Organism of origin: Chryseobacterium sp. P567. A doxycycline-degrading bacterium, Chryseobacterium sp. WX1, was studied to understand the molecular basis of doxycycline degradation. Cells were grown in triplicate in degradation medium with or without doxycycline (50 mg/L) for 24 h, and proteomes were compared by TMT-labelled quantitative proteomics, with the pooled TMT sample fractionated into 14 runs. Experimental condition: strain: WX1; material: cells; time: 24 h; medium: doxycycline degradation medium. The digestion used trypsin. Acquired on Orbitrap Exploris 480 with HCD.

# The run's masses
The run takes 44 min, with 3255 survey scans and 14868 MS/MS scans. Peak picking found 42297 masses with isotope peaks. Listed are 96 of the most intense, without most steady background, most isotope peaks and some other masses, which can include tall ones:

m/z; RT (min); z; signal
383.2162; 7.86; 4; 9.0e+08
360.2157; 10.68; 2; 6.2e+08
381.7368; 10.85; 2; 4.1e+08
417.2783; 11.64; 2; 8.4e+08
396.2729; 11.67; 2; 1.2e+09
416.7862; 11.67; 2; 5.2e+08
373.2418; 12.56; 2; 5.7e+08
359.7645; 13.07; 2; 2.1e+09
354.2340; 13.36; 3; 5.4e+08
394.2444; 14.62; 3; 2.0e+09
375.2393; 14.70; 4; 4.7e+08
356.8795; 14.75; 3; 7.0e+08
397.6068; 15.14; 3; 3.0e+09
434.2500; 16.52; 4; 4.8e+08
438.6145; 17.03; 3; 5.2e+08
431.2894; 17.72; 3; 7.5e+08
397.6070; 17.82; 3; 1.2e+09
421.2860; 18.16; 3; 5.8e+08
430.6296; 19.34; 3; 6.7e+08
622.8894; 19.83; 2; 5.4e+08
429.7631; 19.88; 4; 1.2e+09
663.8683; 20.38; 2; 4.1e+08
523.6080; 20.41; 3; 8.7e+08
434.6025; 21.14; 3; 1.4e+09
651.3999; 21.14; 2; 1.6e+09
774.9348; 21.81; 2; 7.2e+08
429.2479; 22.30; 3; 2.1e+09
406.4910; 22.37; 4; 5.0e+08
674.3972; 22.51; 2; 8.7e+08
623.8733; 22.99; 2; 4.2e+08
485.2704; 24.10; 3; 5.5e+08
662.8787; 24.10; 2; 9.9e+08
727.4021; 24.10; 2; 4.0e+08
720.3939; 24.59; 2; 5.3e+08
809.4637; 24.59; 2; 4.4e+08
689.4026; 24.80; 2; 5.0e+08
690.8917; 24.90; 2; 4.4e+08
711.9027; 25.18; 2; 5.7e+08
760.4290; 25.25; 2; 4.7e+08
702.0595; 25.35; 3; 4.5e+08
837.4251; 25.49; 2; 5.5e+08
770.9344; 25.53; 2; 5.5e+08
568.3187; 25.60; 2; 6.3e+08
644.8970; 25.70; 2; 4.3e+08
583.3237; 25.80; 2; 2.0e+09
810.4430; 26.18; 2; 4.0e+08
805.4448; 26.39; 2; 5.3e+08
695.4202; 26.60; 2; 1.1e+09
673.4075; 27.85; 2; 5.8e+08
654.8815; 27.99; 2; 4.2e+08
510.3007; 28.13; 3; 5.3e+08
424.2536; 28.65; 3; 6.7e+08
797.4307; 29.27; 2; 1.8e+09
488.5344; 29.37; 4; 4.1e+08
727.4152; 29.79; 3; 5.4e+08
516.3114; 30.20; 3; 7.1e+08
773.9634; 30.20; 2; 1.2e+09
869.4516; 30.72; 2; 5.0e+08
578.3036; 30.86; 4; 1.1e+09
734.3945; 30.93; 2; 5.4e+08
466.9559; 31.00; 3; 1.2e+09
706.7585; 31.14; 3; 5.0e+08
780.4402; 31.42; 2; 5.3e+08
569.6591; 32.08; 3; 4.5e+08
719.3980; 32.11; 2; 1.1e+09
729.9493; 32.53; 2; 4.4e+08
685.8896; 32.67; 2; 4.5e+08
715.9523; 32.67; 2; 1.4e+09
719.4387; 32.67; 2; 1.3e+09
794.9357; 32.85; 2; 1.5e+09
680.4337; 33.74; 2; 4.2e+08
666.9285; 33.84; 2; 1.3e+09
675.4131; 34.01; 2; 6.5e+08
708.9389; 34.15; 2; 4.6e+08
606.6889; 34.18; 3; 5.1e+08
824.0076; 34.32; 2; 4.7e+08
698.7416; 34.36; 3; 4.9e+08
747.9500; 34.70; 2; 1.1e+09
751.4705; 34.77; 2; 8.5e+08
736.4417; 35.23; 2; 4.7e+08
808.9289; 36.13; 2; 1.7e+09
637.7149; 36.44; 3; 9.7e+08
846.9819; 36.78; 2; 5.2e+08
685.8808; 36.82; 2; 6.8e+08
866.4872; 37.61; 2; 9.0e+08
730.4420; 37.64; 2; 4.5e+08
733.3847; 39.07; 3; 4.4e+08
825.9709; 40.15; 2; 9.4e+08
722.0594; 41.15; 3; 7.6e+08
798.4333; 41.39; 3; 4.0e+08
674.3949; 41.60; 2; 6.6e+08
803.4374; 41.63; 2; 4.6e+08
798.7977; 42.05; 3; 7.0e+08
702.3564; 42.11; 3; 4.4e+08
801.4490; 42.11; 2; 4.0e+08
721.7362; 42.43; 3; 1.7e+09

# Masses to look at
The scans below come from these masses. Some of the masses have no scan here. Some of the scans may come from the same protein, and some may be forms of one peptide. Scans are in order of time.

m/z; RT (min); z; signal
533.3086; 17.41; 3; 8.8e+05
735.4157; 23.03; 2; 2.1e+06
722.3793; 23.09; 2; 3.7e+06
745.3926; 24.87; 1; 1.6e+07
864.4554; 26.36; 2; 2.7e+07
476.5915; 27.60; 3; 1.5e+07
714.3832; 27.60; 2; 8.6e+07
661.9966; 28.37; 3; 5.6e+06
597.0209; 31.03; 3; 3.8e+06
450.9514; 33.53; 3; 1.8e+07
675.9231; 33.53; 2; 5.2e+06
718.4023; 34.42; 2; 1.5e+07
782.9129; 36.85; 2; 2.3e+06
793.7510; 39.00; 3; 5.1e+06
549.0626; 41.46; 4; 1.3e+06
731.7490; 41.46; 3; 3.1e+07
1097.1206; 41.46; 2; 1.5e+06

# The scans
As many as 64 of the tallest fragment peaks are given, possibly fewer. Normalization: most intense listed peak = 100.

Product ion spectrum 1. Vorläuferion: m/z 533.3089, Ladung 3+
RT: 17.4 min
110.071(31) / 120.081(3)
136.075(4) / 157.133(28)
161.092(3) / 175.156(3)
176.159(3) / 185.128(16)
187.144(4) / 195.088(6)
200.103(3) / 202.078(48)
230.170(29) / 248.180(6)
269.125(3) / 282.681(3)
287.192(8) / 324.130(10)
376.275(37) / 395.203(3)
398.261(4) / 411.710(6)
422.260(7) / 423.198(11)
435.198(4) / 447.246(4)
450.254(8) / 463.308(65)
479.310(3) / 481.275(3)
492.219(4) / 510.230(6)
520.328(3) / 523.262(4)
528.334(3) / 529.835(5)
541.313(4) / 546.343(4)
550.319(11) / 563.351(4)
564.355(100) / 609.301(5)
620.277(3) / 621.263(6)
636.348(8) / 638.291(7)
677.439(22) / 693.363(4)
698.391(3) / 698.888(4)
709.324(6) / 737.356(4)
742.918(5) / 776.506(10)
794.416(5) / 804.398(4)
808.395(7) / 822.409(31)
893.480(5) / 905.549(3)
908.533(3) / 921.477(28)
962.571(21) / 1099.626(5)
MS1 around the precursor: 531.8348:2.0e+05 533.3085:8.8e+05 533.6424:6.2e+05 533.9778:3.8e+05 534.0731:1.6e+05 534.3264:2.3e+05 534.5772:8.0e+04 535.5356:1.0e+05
Candidates:
1) LAQSVHGEVITSK[TMT6plex] [99%]
From: Gliding motility-associated C-terminal domain-containing protein (EU348_01685, A0A411DHS2, Chryseobacterium indologenes)
Identified fragments: imm. H 110.071, a2 157.133, b2 185.128, int HG 195.088, int AQ 200.103, whole tag 230.170, y3^2 282.681, int HGE 324.130, y1 376.275, b8^2 411.710, int VHGE 423.198, y2 463.308, b5-H2O 481.275, y8-H2O^2 541.313, y3-H2O 546.343, y8^2 550.319, y3 564.355, b6 636.348, y4 677.439, b7 693.363, y11-H2O^2 698.391, y11-NH3^2 698.888, y12^2 742.918, y5 776.506, a8 794.416, b8-H2O 804.398, b8 822.409, a9 893.480, y6 905.549, b9 921.477, y7 962.571, y8 1099.626

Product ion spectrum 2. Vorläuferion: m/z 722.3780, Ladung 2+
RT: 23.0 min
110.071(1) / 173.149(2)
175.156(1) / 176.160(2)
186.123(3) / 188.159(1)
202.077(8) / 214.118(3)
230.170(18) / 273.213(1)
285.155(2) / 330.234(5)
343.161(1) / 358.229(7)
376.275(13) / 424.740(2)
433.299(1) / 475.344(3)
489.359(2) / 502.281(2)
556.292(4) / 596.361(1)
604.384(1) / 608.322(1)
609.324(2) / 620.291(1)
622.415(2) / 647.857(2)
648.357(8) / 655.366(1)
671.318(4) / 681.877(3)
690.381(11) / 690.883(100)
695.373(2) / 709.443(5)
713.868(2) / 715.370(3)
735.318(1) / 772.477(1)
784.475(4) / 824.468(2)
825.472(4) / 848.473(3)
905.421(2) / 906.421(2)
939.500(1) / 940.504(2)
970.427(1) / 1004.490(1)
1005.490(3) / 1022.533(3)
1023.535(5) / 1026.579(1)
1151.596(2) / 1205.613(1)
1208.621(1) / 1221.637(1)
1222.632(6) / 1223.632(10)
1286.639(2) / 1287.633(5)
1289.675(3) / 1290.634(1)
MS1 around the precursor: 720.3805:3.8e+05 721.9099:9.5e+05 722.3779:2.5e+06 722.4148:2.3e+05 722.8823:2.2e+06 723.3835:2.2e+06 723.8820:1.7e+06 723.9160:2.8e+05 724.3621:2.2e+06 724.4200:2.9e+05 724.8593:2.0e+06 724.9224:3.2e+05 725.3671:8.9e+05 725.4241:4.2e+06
Candidates:
1) [TMT6plex]-QM[Oxidation]DDSFVK[TMT6plex] [90%]
From: Aminopeptidase P family protein (EU348_03315, A0A411DIP1, Chryseobacterium indologenes)
Identified fragments: whole tag 230.170, a1 330.234, b1 358.229, y1 376.275, y2 475.344, b3-CH4SO 556.292, b3 620.291, y3 622.415, b4-CH4SO 671.318, p-CH4SO^2 690.381, y4 709.443, p-NH3^2 713.868, b4 735.318, y5 824.468, b6-CH4SO 905.421, y6 939.500, b7-CH4SO 1004.490, y7-CH4SO 1022.533

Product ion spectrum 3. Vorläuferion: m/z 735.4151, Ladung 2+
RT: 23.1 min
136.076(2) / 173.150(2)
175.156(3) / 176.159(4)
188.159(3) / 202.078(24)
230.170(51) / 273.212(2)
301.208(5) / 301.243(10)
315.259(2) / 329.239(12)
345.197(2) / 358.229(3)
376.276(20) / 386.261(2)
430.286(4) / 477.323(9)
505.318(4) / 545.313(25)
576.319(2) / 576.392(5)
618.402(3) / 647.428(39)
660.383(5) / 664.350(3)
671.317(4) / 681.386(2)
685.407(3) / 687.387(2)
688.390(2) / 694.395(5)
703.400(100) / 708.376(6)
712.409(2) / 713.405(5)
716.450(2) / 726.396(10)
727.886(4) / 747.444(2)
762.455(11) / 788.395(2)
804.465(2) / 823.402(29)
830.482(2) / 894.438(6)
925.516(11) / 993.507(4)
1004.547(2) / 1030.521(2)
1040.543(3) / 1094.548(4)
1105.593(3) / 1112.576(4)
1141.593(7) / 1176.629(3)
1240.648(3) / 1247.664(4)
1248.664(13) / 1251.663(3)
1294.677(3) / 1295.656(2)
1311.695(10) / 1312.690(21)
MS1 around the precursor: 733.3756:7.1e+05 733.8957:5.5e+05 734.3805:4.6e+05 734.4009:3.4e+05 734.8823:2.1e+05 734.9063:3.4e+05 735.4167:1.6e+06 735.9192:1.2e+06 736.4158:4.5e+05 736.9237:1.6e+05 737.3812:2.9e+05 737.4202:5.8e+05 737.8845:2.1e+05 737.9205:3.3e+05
Candidates:
1) [TMT6plex]-VTDYN[Deamidated]AVTK[TMT6plex] [99%]
From: Gliding motility-associated C-terminal domain-containing protein (EU348_01685, A0A411DHS2, Chryseobacterium indologenes)
Identified fragments: imm. Y 136.076, whole tag 230.170, a1 301.243, b1 329.239, y1 376.276, b2 430.286, y2 477.323, b3 545.313, y3 576.392, y4 647.428, b4 708.376, y5 762.455, b5 823.402, b6 894.438, y6 925.516, b7 993.507, y7 1040.543, b8 1094.548, y8 1141.593

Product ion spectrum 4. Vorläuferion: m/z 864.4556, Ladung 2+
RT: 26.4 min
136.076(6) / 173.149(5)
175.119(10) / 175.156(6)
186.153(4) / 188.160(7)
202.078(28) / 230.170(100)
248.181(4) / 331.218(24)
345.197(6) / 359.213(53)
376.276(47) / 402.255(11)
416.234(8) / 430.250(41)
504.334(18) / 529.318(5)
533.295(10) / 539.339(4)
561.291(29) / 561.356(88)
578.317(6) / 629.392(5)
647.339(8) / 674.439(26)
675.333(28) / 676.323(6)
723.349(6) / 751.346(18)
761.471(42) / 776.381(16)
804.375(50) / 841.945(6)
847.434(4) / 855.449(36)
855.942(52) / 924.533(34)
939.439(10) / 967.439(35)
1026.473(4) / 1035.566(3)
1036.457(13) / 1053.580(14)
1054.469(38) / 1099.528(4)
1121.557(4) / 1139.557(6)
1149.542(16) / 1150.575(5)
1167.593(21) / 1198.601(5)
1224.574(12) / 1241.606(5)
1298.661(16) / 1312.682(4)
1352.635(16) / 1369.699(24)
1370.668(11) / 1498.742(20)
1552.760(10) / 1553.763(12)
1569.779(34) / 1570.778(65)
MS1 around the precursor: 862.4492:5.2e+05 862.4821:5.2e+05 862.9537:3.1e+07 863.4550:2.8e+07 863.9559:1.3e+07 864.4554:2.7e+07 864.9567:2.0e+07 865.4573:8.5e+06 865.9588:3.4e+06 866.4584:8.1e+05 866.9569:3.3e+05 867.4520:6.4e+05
Candidates:
1) [TMT6plex]-EAMNEYSIGQK[TMT6plex] [99%]
From: Aminopeptidase P family protein (EU348_03315, A0A411DIP1, Chryseobacterium indologenes)
Identified fragments: imm. Y 136.076, whole tag 230.170, a1 331.218, b1 359.213, y1 376.276, a2 402.255, b2 430.250, y2 504.334, a3 533.295, b3 561.291, y3 561.356, a4 647.339, y4 674.439, b4 675.333, y5 761.471, a5 776.381, b5 804.375, p-H2O^2 855.449, p-NH3^2 855.942, y6 924.533, a6 939.439, b6 967.439, a7 1026.473, y7-H2O 1035.566, b7-H2O 1036.457, y7 1053.580, b7 1054.469, b8-H2O 1149.542, b9 1224.574, y9 1298.661, b10 1352.635, y10 1369.699

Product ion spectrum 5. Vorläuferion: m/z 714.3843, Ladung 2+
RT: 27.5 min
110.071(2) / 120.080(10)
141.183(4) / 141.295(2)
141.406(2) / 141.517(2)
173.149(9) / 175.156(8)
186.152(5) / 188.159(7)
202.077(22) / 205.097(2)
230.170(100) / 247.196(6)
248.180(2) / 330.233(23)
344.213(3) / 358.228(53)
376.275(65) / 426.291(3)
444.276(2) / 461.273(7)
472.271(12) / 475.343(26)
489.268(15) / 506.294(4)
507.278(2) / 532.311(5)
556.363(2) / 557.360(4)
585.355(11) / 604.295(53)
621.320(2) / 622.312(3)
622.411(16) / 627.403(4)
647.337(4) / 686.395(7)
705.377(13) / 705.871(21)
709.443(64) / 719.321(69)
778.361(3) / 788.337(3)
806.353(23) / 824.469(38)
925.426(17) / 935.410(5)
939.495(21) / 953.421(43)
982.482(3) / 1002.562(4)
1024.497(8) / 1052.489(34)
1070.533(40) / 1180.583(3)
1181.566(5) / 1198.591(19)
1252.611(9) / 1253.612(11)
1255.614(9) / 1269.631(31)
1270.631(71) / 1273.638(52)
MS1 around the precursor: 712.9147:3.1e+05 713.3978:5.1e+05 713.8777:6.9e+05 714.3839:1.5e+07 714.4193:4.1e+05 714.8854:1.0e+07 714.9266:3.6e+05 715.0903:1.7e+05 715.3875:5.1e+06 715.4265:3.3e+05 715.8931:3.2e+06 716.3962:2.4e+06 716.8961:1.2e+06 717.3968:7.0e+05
Compared with scan 2, the neutral mass is about 15.99 Da lighter. Recurring here: scan 2's b1, y1, y2, y3, y4, y5 and y6. Shifted by that mass: scan 2's b3 to 604.295, b4 to 719.321.
Candidates:
1) [TMT6plex]-QMDDSFVK[TMT6plex] [99%]
From: Aminopeptidase P family protein (EU348_03315, A0A411DIP1, Chryseobacterium indologenes)
Identified fragments: imm. F 120.080, whole tag 230.170, a1 330.233, b1 358.228, y1 376.275, a2 461.273, y2 475.343, b2 489.268, b3 604.295, y3 622.411, p-H2O^2 705.377, p-NH3^2 705.871, y4 709.443, b4 719.321, a5 778.361, b5-H2O 788.337, b5 806.353, y5 824.469, a6 925.426, b6-H2O 935.410, y6 939.495, b6 953.421, a7 1024.497, b7 1052.489, y7 1070.533

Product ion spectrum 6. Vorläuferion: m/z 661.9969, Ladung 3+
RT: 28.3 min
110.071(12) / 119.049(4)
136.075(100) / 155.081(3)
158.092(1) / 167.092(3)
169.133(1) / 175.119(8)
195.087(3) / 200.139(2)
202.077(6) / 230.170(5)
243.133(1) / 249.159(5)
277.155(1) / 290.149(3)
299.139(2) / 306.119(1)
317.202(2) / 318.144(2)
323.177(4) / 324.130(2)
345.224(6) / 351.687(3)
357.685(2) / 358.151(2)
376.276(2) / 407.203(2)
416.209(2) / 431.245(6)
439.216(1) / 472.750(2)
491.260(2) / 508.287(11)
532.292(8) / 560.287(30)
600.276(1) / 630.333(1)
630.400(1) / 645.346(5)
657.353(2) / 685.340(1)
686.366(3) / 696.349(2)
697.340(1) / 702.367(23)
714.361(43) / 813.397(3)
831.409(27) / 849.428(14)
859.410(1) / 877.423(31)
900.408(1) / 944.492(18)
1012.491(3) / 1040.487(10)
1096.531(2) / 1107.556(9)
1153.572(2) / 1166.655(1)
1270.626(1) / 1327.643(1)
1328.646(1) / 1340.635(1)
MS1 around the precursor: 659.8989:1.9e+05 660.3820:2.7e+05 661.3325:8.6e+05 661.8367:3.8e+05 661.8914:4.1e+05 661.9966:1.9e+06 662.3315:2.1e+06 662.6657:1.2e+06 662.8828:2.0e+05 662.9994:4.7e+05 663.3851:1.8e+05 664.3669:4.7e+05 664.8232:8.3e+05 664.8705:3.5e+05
Candidates:
1) [TMT6plex]-SNEPGYYLEGHYGIR [99%]
From: Aminopeptidase P family protein (EU348_03315, A0A411DIP1, Chryseobacterium indologenes)
Identified fragments: imm. H 110.071, imm. Y 136.075, int PG 155.081, y1-NH3 158.092, int GH-CO 167.092, y1 175.119, int GH 195.087, whole tag 230.170, int LE 243.133, int YL-CO 249.159, int YL 277.155, int EGH-H2O 306.119, b1 317.202, int PGY 318.144, y5^2 323.177, int EGH 324.130, y3 345.224, y6^2 351.687, int GHY 358.151, y7-H2O^2 407.203, y7^2 416.209, b2 431.245, y8^2 472.750, y4-NH3 491.260, y4 508.287, a3 532.292, b3 560.287, y5 645.346, y6-NH3 685.340, a5 686.366, b5-H2O 696.349, b5-NH3 697.340, y6 702.367, b5 714.361, y7-H2O 813.397, y7 831.409, a6 849.428, b6-H2O 859.410, b6 877.423, y8 944.492, a7 1012.491, b7 1040.487, y9 1107.556, b8 1153.572, y10 1270.626, y11 1327.643, y11+i 1328.646

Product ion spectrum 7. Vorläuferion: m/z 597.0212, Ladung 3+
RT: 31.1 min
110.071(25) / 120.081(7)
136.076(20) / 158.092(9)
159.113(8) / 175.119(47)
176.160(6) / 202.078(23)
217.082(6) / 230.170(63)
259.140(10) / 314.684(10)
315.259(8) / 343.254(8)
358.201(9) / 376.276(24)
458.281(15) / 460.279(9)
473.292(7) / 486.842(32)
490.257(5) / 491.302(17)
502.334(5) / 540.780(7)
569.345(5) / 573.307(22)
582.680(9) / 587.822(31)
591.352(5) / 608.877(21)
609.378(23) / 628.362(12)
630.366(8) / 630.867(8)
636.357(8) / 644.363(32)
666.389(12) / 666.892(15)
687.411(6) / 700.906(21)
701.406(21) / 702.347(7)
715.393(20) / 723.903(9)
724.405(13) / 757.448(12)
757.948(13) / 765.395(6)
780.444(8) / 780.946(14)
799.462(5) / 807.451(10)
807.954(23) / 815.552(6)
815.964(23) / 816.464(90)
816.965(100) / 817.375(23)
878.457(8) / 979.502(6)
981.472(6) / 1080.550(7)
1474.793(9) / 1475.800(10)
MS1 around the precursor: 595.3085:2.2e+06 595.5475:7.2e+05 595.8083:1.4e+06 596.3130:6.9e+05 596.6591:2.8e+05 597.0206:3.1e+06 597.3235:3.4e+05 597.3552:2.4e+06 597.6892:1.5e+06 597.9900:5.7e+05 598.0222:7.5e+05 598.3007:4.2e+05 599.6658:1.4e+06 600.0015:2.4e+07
Candidates:
1) [TMT6plex]-IDDEDK[TMT6plex]IILTR [99%]
From: GMP synthase (EG352_04540, A0AAD0YYE0, Chryseobacterium indologenes)
Identified fragments: y1-NH3 158.092, y1 175.119, whole tag 230.170, y2-NH3 259.140, a1 315.259, b1 343.254, b2 458.281, y6^2 486.842, y4 502.334, b3 573.307, b6^2 587.822, y8^2 608.877, y8^2+i 609.378, b7^2 644.363, y9^2 666.389, y9^2+i 666.892, b8^2 700.906, b8^2+i 701.406, b4 702.347, y10-NH3^2 715.393, y10^2 723.903, y10^2+i 724.405, b9^2 757.448, b9^2+i 757.948, b10-NH3^2 799.462, b5 817.375

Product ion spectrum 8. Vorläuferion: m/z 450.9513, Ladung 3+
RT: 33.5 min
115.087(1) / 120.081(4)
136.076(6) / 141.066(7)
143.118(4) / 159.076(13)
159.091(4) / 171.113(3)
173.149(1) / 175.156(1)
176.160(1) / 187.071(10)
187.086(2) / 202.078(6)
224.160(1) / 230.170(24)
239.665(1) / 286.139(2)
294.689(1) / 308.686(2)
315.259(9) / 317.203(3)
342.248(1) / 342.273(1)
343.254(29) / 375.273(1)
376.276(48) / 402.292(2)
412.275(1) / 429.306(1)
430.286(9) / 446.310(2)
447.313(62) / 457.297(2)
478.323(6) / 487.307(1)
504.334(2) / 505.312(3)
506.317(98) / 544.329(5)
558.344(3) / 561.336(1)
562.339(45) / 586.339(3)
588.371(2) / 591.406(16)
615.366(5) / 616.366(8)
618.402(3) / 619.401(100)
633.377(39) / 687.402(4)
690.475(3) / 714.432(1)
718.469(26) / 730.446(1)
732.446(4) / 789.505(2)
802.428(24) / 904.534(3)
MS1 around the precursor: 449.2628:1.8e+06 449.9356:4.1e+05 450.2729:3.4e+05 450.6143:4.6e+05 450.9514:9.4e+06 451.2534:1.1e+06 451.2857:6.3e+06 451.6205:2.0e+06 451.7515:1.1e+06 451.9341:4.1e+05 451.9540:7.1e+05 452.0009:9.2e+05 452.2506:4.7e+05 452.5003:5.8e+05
Candidates:
1) [TMT6plex]-IYIVADAK[TMT6plex] [98%]
From: LysM peptidoglycan-binding domain-containing protein (EU348_17210, A0A411DU55, Chryseobacterium indologenes)
Identified fragments: imm. Y 136.076, int VA-CO 143.118, int AD-CO 159.076, int VA 171.113, int AD 187.071, y2^2 224.160, whole tag 230.170, int VAD 286.139, a1 315.259, b1 343.254, y1 376.276, y2-NH3 430.286, y2 447.313, a2 478.323, b2 506.317, y3-H2O 544.329, y3 562.339, a3 591.406, y4-H2O 615.366, b3 619.401, y4 633.377, a4 690.475, y5-H2O 714.432, b4 718.469, y5 732.446, b5 789.505, b6 904.534

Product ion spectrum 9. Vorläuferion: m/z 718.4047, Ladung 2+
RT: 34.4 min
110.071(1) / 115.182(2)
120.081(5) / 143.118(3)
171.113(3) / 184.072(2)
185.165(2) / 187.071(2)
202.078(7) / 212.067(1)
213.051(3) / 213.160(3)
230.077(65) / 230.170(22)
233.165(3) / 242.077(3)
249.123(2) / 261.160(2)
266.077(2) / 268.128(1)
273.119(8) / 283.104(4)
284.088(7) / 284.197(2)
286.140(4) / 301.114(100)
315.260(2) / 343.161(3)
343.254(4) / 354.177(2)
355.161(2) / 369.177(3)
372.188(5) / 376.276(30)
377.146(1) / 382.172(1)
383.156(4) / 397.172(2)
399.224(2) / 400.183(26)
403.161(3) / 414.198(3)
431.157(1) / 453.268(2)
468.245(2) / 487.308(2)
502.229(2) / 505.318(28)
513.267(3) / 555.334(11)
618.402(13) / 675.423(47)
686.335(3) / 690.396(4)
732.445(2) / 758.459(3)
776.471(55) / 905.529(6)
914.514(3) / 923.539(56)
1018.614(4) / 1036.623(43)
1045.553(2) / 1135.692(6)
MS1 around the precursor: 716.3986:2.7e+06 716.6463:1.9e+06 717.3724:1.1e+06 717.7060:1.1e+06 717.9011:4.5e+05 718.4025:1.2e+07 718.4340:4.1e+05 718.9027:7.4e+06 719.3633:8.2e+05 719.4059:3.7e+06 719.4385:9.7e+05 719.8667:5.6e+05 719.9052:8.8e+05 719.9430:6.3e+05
Candidates:
1) NDAVLFTGLEK[TMT6plex] [99%]
From: Aminopeptidase P family protein (EU348_03315, A0A411DIP1, Chryseobacterium indologenes)
Identified fragments: imm. F 120.081, int AV-CO 143.118, int AV 171.113, int VL-CO 185.165, int DA 187.071, b2-H2O 212.067, b2-NH3 213.051, int VL 213.160, b2 230.077, whole tag 230.170, int LF-CO 233.165, int FT 249.123, int LF 261.160, a3 273.119, b3-H2O 283.104, b3-NH3 284.088, int AVL 284.197, int DAV 286.140, b3 301.114, a4 372.188, y1 376.276, b4-H2O 382.172, b4-NH3 383.156, int DAVL 399.224, b4 400.183, y6-H2O^2 453.268, y2-H2O 487.308, y2 505.318, b5 513.267, y3 618.402, y4 675.423, y5-H2O 758.459, y5 776.471, y6-H2O 905.529, y6 923.539, y7-H2O 1018.614, y7 1036.623, y8 1135.692

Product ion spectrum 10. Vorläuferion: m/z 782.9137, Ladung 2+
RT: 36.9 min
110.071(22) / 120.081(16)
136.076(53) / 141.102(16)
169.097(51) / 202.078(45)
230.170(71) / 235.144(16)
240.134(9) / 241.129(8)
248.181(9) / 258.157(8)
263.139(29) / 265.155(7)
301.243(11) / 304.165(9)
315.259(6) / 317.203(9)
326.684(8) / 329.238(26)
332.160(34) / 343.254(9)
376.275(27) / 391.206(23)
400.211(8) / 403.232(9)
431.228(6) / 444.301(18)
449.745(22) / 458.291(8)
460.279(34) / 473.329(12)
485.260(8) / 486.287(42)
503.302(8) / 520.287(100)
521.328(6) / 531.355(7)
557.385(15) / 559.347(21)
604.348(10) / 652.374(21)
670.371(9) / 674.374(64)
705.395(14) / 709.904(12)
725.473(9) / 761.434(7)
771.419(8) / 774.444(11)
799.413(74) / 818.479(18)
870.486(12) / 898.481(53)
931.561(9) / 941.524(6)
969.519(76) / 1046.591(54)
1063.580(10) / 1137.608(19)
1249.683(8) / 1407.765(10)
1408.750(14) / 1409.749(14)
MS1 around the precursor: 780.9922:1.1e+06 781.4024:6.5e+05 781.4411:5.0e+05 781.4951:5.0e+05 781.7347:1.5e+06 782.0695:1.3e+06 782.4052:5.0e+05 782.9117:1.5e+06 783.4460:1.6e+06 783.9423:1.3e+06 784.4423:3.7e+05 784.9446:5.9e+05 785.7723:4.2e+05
Candidates:
1) [TMT6plex]-AGQPSEVAPAYVF [99%]
From: SDR family oxidoreductase (EU348_09790, A0A411DM69, Chryseobacterium indologenes)
Identified fragments: imm. F 120.081, imm. Y 136.076, whole tag 230.170, int APA 240.134, y2 265.155, int PAY 332.160, int PAYV 431.228, a3 458.291, b3 486.287, b5 670.371, a6 771.419, b6 799.413, a7 870.486, b7 898.481, a8 941.524, b8 969.519, b10 1137.608

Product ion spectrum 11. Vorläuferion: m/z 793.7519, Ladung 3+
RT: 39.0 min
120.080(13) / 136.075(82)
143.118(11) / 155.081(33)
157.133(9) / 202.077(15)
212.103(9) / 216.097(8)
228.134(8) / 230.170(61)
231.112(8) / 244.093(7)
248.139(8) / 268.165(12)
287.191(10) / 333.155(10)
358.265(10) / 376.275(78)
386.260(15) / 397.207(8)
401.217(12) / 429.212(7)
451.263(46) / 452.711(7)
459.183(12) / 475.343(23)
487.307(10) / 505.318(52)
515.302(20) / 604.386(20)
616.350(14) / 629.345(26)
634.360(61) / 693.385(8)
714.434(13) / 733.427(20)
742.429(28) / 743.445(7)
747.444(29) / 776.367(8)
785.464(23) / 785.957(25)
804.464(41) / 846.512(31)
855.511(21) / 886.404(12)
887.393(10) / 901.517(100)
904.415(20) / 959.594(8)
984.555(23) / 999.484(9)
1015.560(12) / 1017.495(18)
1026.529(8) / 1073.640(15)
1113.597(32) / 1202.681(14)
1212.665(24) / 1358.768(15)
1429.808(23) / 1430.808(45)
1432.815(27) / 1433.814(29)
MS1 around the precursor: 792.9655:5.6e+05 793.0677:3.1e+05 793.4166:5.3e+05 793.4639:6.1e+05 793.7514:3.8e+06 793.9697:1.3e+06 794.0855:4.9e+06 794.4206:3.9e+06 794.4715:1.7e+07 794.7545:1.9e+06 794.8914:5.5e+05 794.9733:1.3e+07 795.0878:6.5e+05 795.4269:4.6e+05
Candidates:
1) QFGISQQDLYALNPGLEEK[TMT6plex] [99%]
From: LysM peptidoglycan-binding domain-containing protein (EU348_17210, A0A411DU55, Chryseobacterium indologenes)
Identified fragments: imm. F 120.080, imm. Y 136.075, int PG 155.081, int NP 212.103, int SQ 216.097, int LN 228.134, whole tag 230.170, int QD 244.093, a2 248.139, int PGL 268.165, b3 333.155, y1-H2O 358.265, y1 376.275, int PGLE 397.207, b4-NH3 429.212, y6^2 451.263, int SQQD 459.183, y2-H2O 487.307, y2 505.318, y3-H2O 616.350, y3 634.360, y4 747.444, y5 804.464, b8-H2O 886.404, b8-NH3 887.393, y6 901.517, b8 904.415, b9-H2O 999.484, y7 1015.560, b9 1017.495

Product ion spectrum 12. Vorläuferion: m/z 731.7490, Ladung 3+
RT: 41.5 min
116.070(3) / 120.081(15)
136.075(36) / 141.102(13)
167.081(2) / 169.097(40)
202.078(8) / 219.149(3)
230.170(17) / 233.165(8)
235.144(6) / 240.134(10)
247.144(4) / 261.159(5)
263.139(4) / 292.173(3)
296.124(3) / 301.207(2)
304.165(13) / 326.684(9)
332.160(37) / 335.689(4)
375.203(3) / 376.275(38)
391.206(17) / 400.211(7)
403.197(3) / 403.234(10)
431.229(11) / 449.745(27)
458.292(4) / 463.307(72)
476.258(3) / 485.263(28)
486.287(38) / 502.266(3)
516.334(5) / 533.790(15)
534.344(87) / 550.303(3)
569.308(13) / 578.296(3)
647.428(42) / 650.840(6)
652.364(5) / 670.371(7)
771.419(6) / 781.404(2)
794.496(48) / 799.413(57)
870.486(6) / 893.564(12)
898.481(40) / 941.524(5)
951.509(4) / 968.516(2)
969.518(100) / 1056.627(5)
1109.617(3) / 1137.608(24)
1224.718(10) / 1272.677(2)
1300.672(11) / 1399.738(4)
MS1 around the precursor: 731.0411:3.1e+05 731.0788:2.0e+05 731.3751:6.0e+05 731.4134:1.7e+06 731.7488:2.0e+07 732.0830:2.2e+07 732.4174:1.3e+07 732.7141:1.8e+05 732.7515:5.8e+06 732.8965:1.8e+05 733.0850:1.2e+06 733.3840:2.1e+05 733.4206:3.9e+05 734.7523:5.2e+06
Relative to scan 10, the neutral mass is about 628.41 Da heavier. The peaks in common include that scan's b3, b5, b6, b7, b8 and b10. Shifted by that mass: that scan's y2 to 893.564 (y6 here).
Candidates:
1) [TMT6plex]-AGQPSEVAPAYVFLASK[TMT6plex] [99%]
From: SDR family oxidoreductase (EU348_09790, A0A411DM69, Chryseobacterium indologenes)
Identified fragments: imm. F 120.081, imm. Y 136.075, int AP-CO 141.102, int AP 169.097, int VF-CO 219.149, whole tag 230.170, int FL-CO 233.165, int YV-CO 235.144, int APA 240.134, int VF 247.144, int FL 261.159, int YV 263.139, b1 301.207, int PAY 332.160, y1 376.275, int APAY 403.197, int PAYV 431.229, a3 458.292, y2 463.307, b3 486.287, y3-H2O 516.334, y3 534.344, int PAYVF 578.296, y4 647.428, b5-H2O 652.364, b5 670.371, a6 771.419, b6-H2O 781.404, y5 794.496, b6 799.413, a7 870.486, y6 893.564, b7 898.481, a8 941.524, b8-H2O 951.509, b8 969.518, y7 1056.627, a10 1109.617, b10 1137.608, y9 1224.718, a11 1272.677, b11 1300.672, b12 1399.738

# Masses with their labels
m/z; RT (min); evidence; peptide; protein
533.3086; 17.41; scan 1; LAQSVHGEVITSK[TMT6plex]; Gliding motility-associated C-terminal domain-containing protein (A0A411DHS2)
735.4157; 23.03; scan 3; [TMT6plex]-VTDYN[Deamidated]AVTK[TMT6plex]; Gliding motility-associated C-terminal domain-containing protein (A0A411DHS2)
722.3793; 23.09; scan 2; [TMT6plex]-QM[Oxidation]DDSFVK[TMT6plex]; Aminopeptidase P family protein (A0A411DIP1)
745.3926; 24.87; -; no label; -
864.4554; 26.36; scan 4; [TMT6plex]-EAMNEYSIGQK[TMT6plex]; Aminopeptidase P family protein (A0A411DIP1)
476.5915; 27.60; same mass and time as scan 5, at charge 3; [TMT6plex]-QMDDSFVK[TMT6plex]; Aminopeptidase P family protein (A0A411DIP1)
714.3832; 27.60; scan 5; [TMT6plex]-QMDDSFVK[TMT6plex]; Aminopeptidase P family protein (A0A411DIP1)
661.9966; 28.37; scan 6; [TMT6plex]-SNEPGYYLEGHYGIR; Aminopeptidase P family protein (A0A411DIP1)
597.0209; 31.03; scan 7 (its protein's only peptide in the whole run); [TMT6plex]-IDDEDK[TMT6plex]IILTR; GMP synthase (A0AAD0YYE0) (rests on one peptide)
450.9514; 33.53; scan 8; [TMT6plex]-IYIVADAK[TMT6plex]; LysM peptidoglycan-binding domain-containing protein (A0A411DU55)
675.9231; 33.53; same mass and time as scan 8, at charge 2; [TMT6plex]-IYIVADAK[TMT6plex]; LysM peptidoglycan-binding domain-containing protein (A0A411DU55)
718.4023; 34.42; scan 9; NDAVLFTGLEK[TMT6plex]; Aminopeptidase P family protein (A0A411DIP1)
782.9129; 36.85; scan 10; [TMT6plex]-AGQPSEVAPAYVF; SDR family oxidoreductase (A0A411DM69)
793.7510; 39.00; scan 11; QFGISQQDLYALNPGLEEK[TMT6plex]; LysM peptidoglycan-binding domain-containing protein (A0A411DU55)
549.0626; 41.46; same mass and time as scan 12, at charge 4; [TMT6plex]-AGQPSEVAPAYVFLASK[TMT6plex]; SDR family oxidoreductase (A0A411DM69)
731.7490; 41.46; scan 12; [TMT6plex]-AGQPSEVAPAYVFLASK[TMT6plex]; SDR family oxidoreductase (A0A411DM69)
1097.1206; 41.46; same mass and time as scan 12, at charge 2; [TMT6plex]-AGQPSEVAPAYVFLASK[TMT6plex]; SDR family oxidoreductase (A0A411DM69)

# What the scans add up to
- Scans 1 and 3: 2 peptides of Gliding motility-associated C-terminal domain-containing protein (EU348_01685, A0A411DHS2, Chryseobacterium indologenes). These scans cover residues 115-127 and 653-661 of its 943 residues.
- Scans 2, 4, 5, 6 and 9: 4 peptides of Aminopeptidase P family protein (EU348_03315, A0A411DIP1, Chryseobacterium indologenes). These scans cover residues 222-232, 240-247, 333-343 and 498-512 of its 589 residues.
- Scans 8 and 11: 2 peptides of LysM peptidoglycan-binding domain-containing protein (EU348_17210, A0A411DU55, Chryseobacterium indologenes). These scans cover residues 187-205 and 449-456 of its 643 residues.
- Scans 10 and 12: 2 peptides of SDR family oxidoreductase (EU348_09790, A0A411DM69, Chryseobacterium indologenes). These scans cover residues 241-257 of its 277 residues.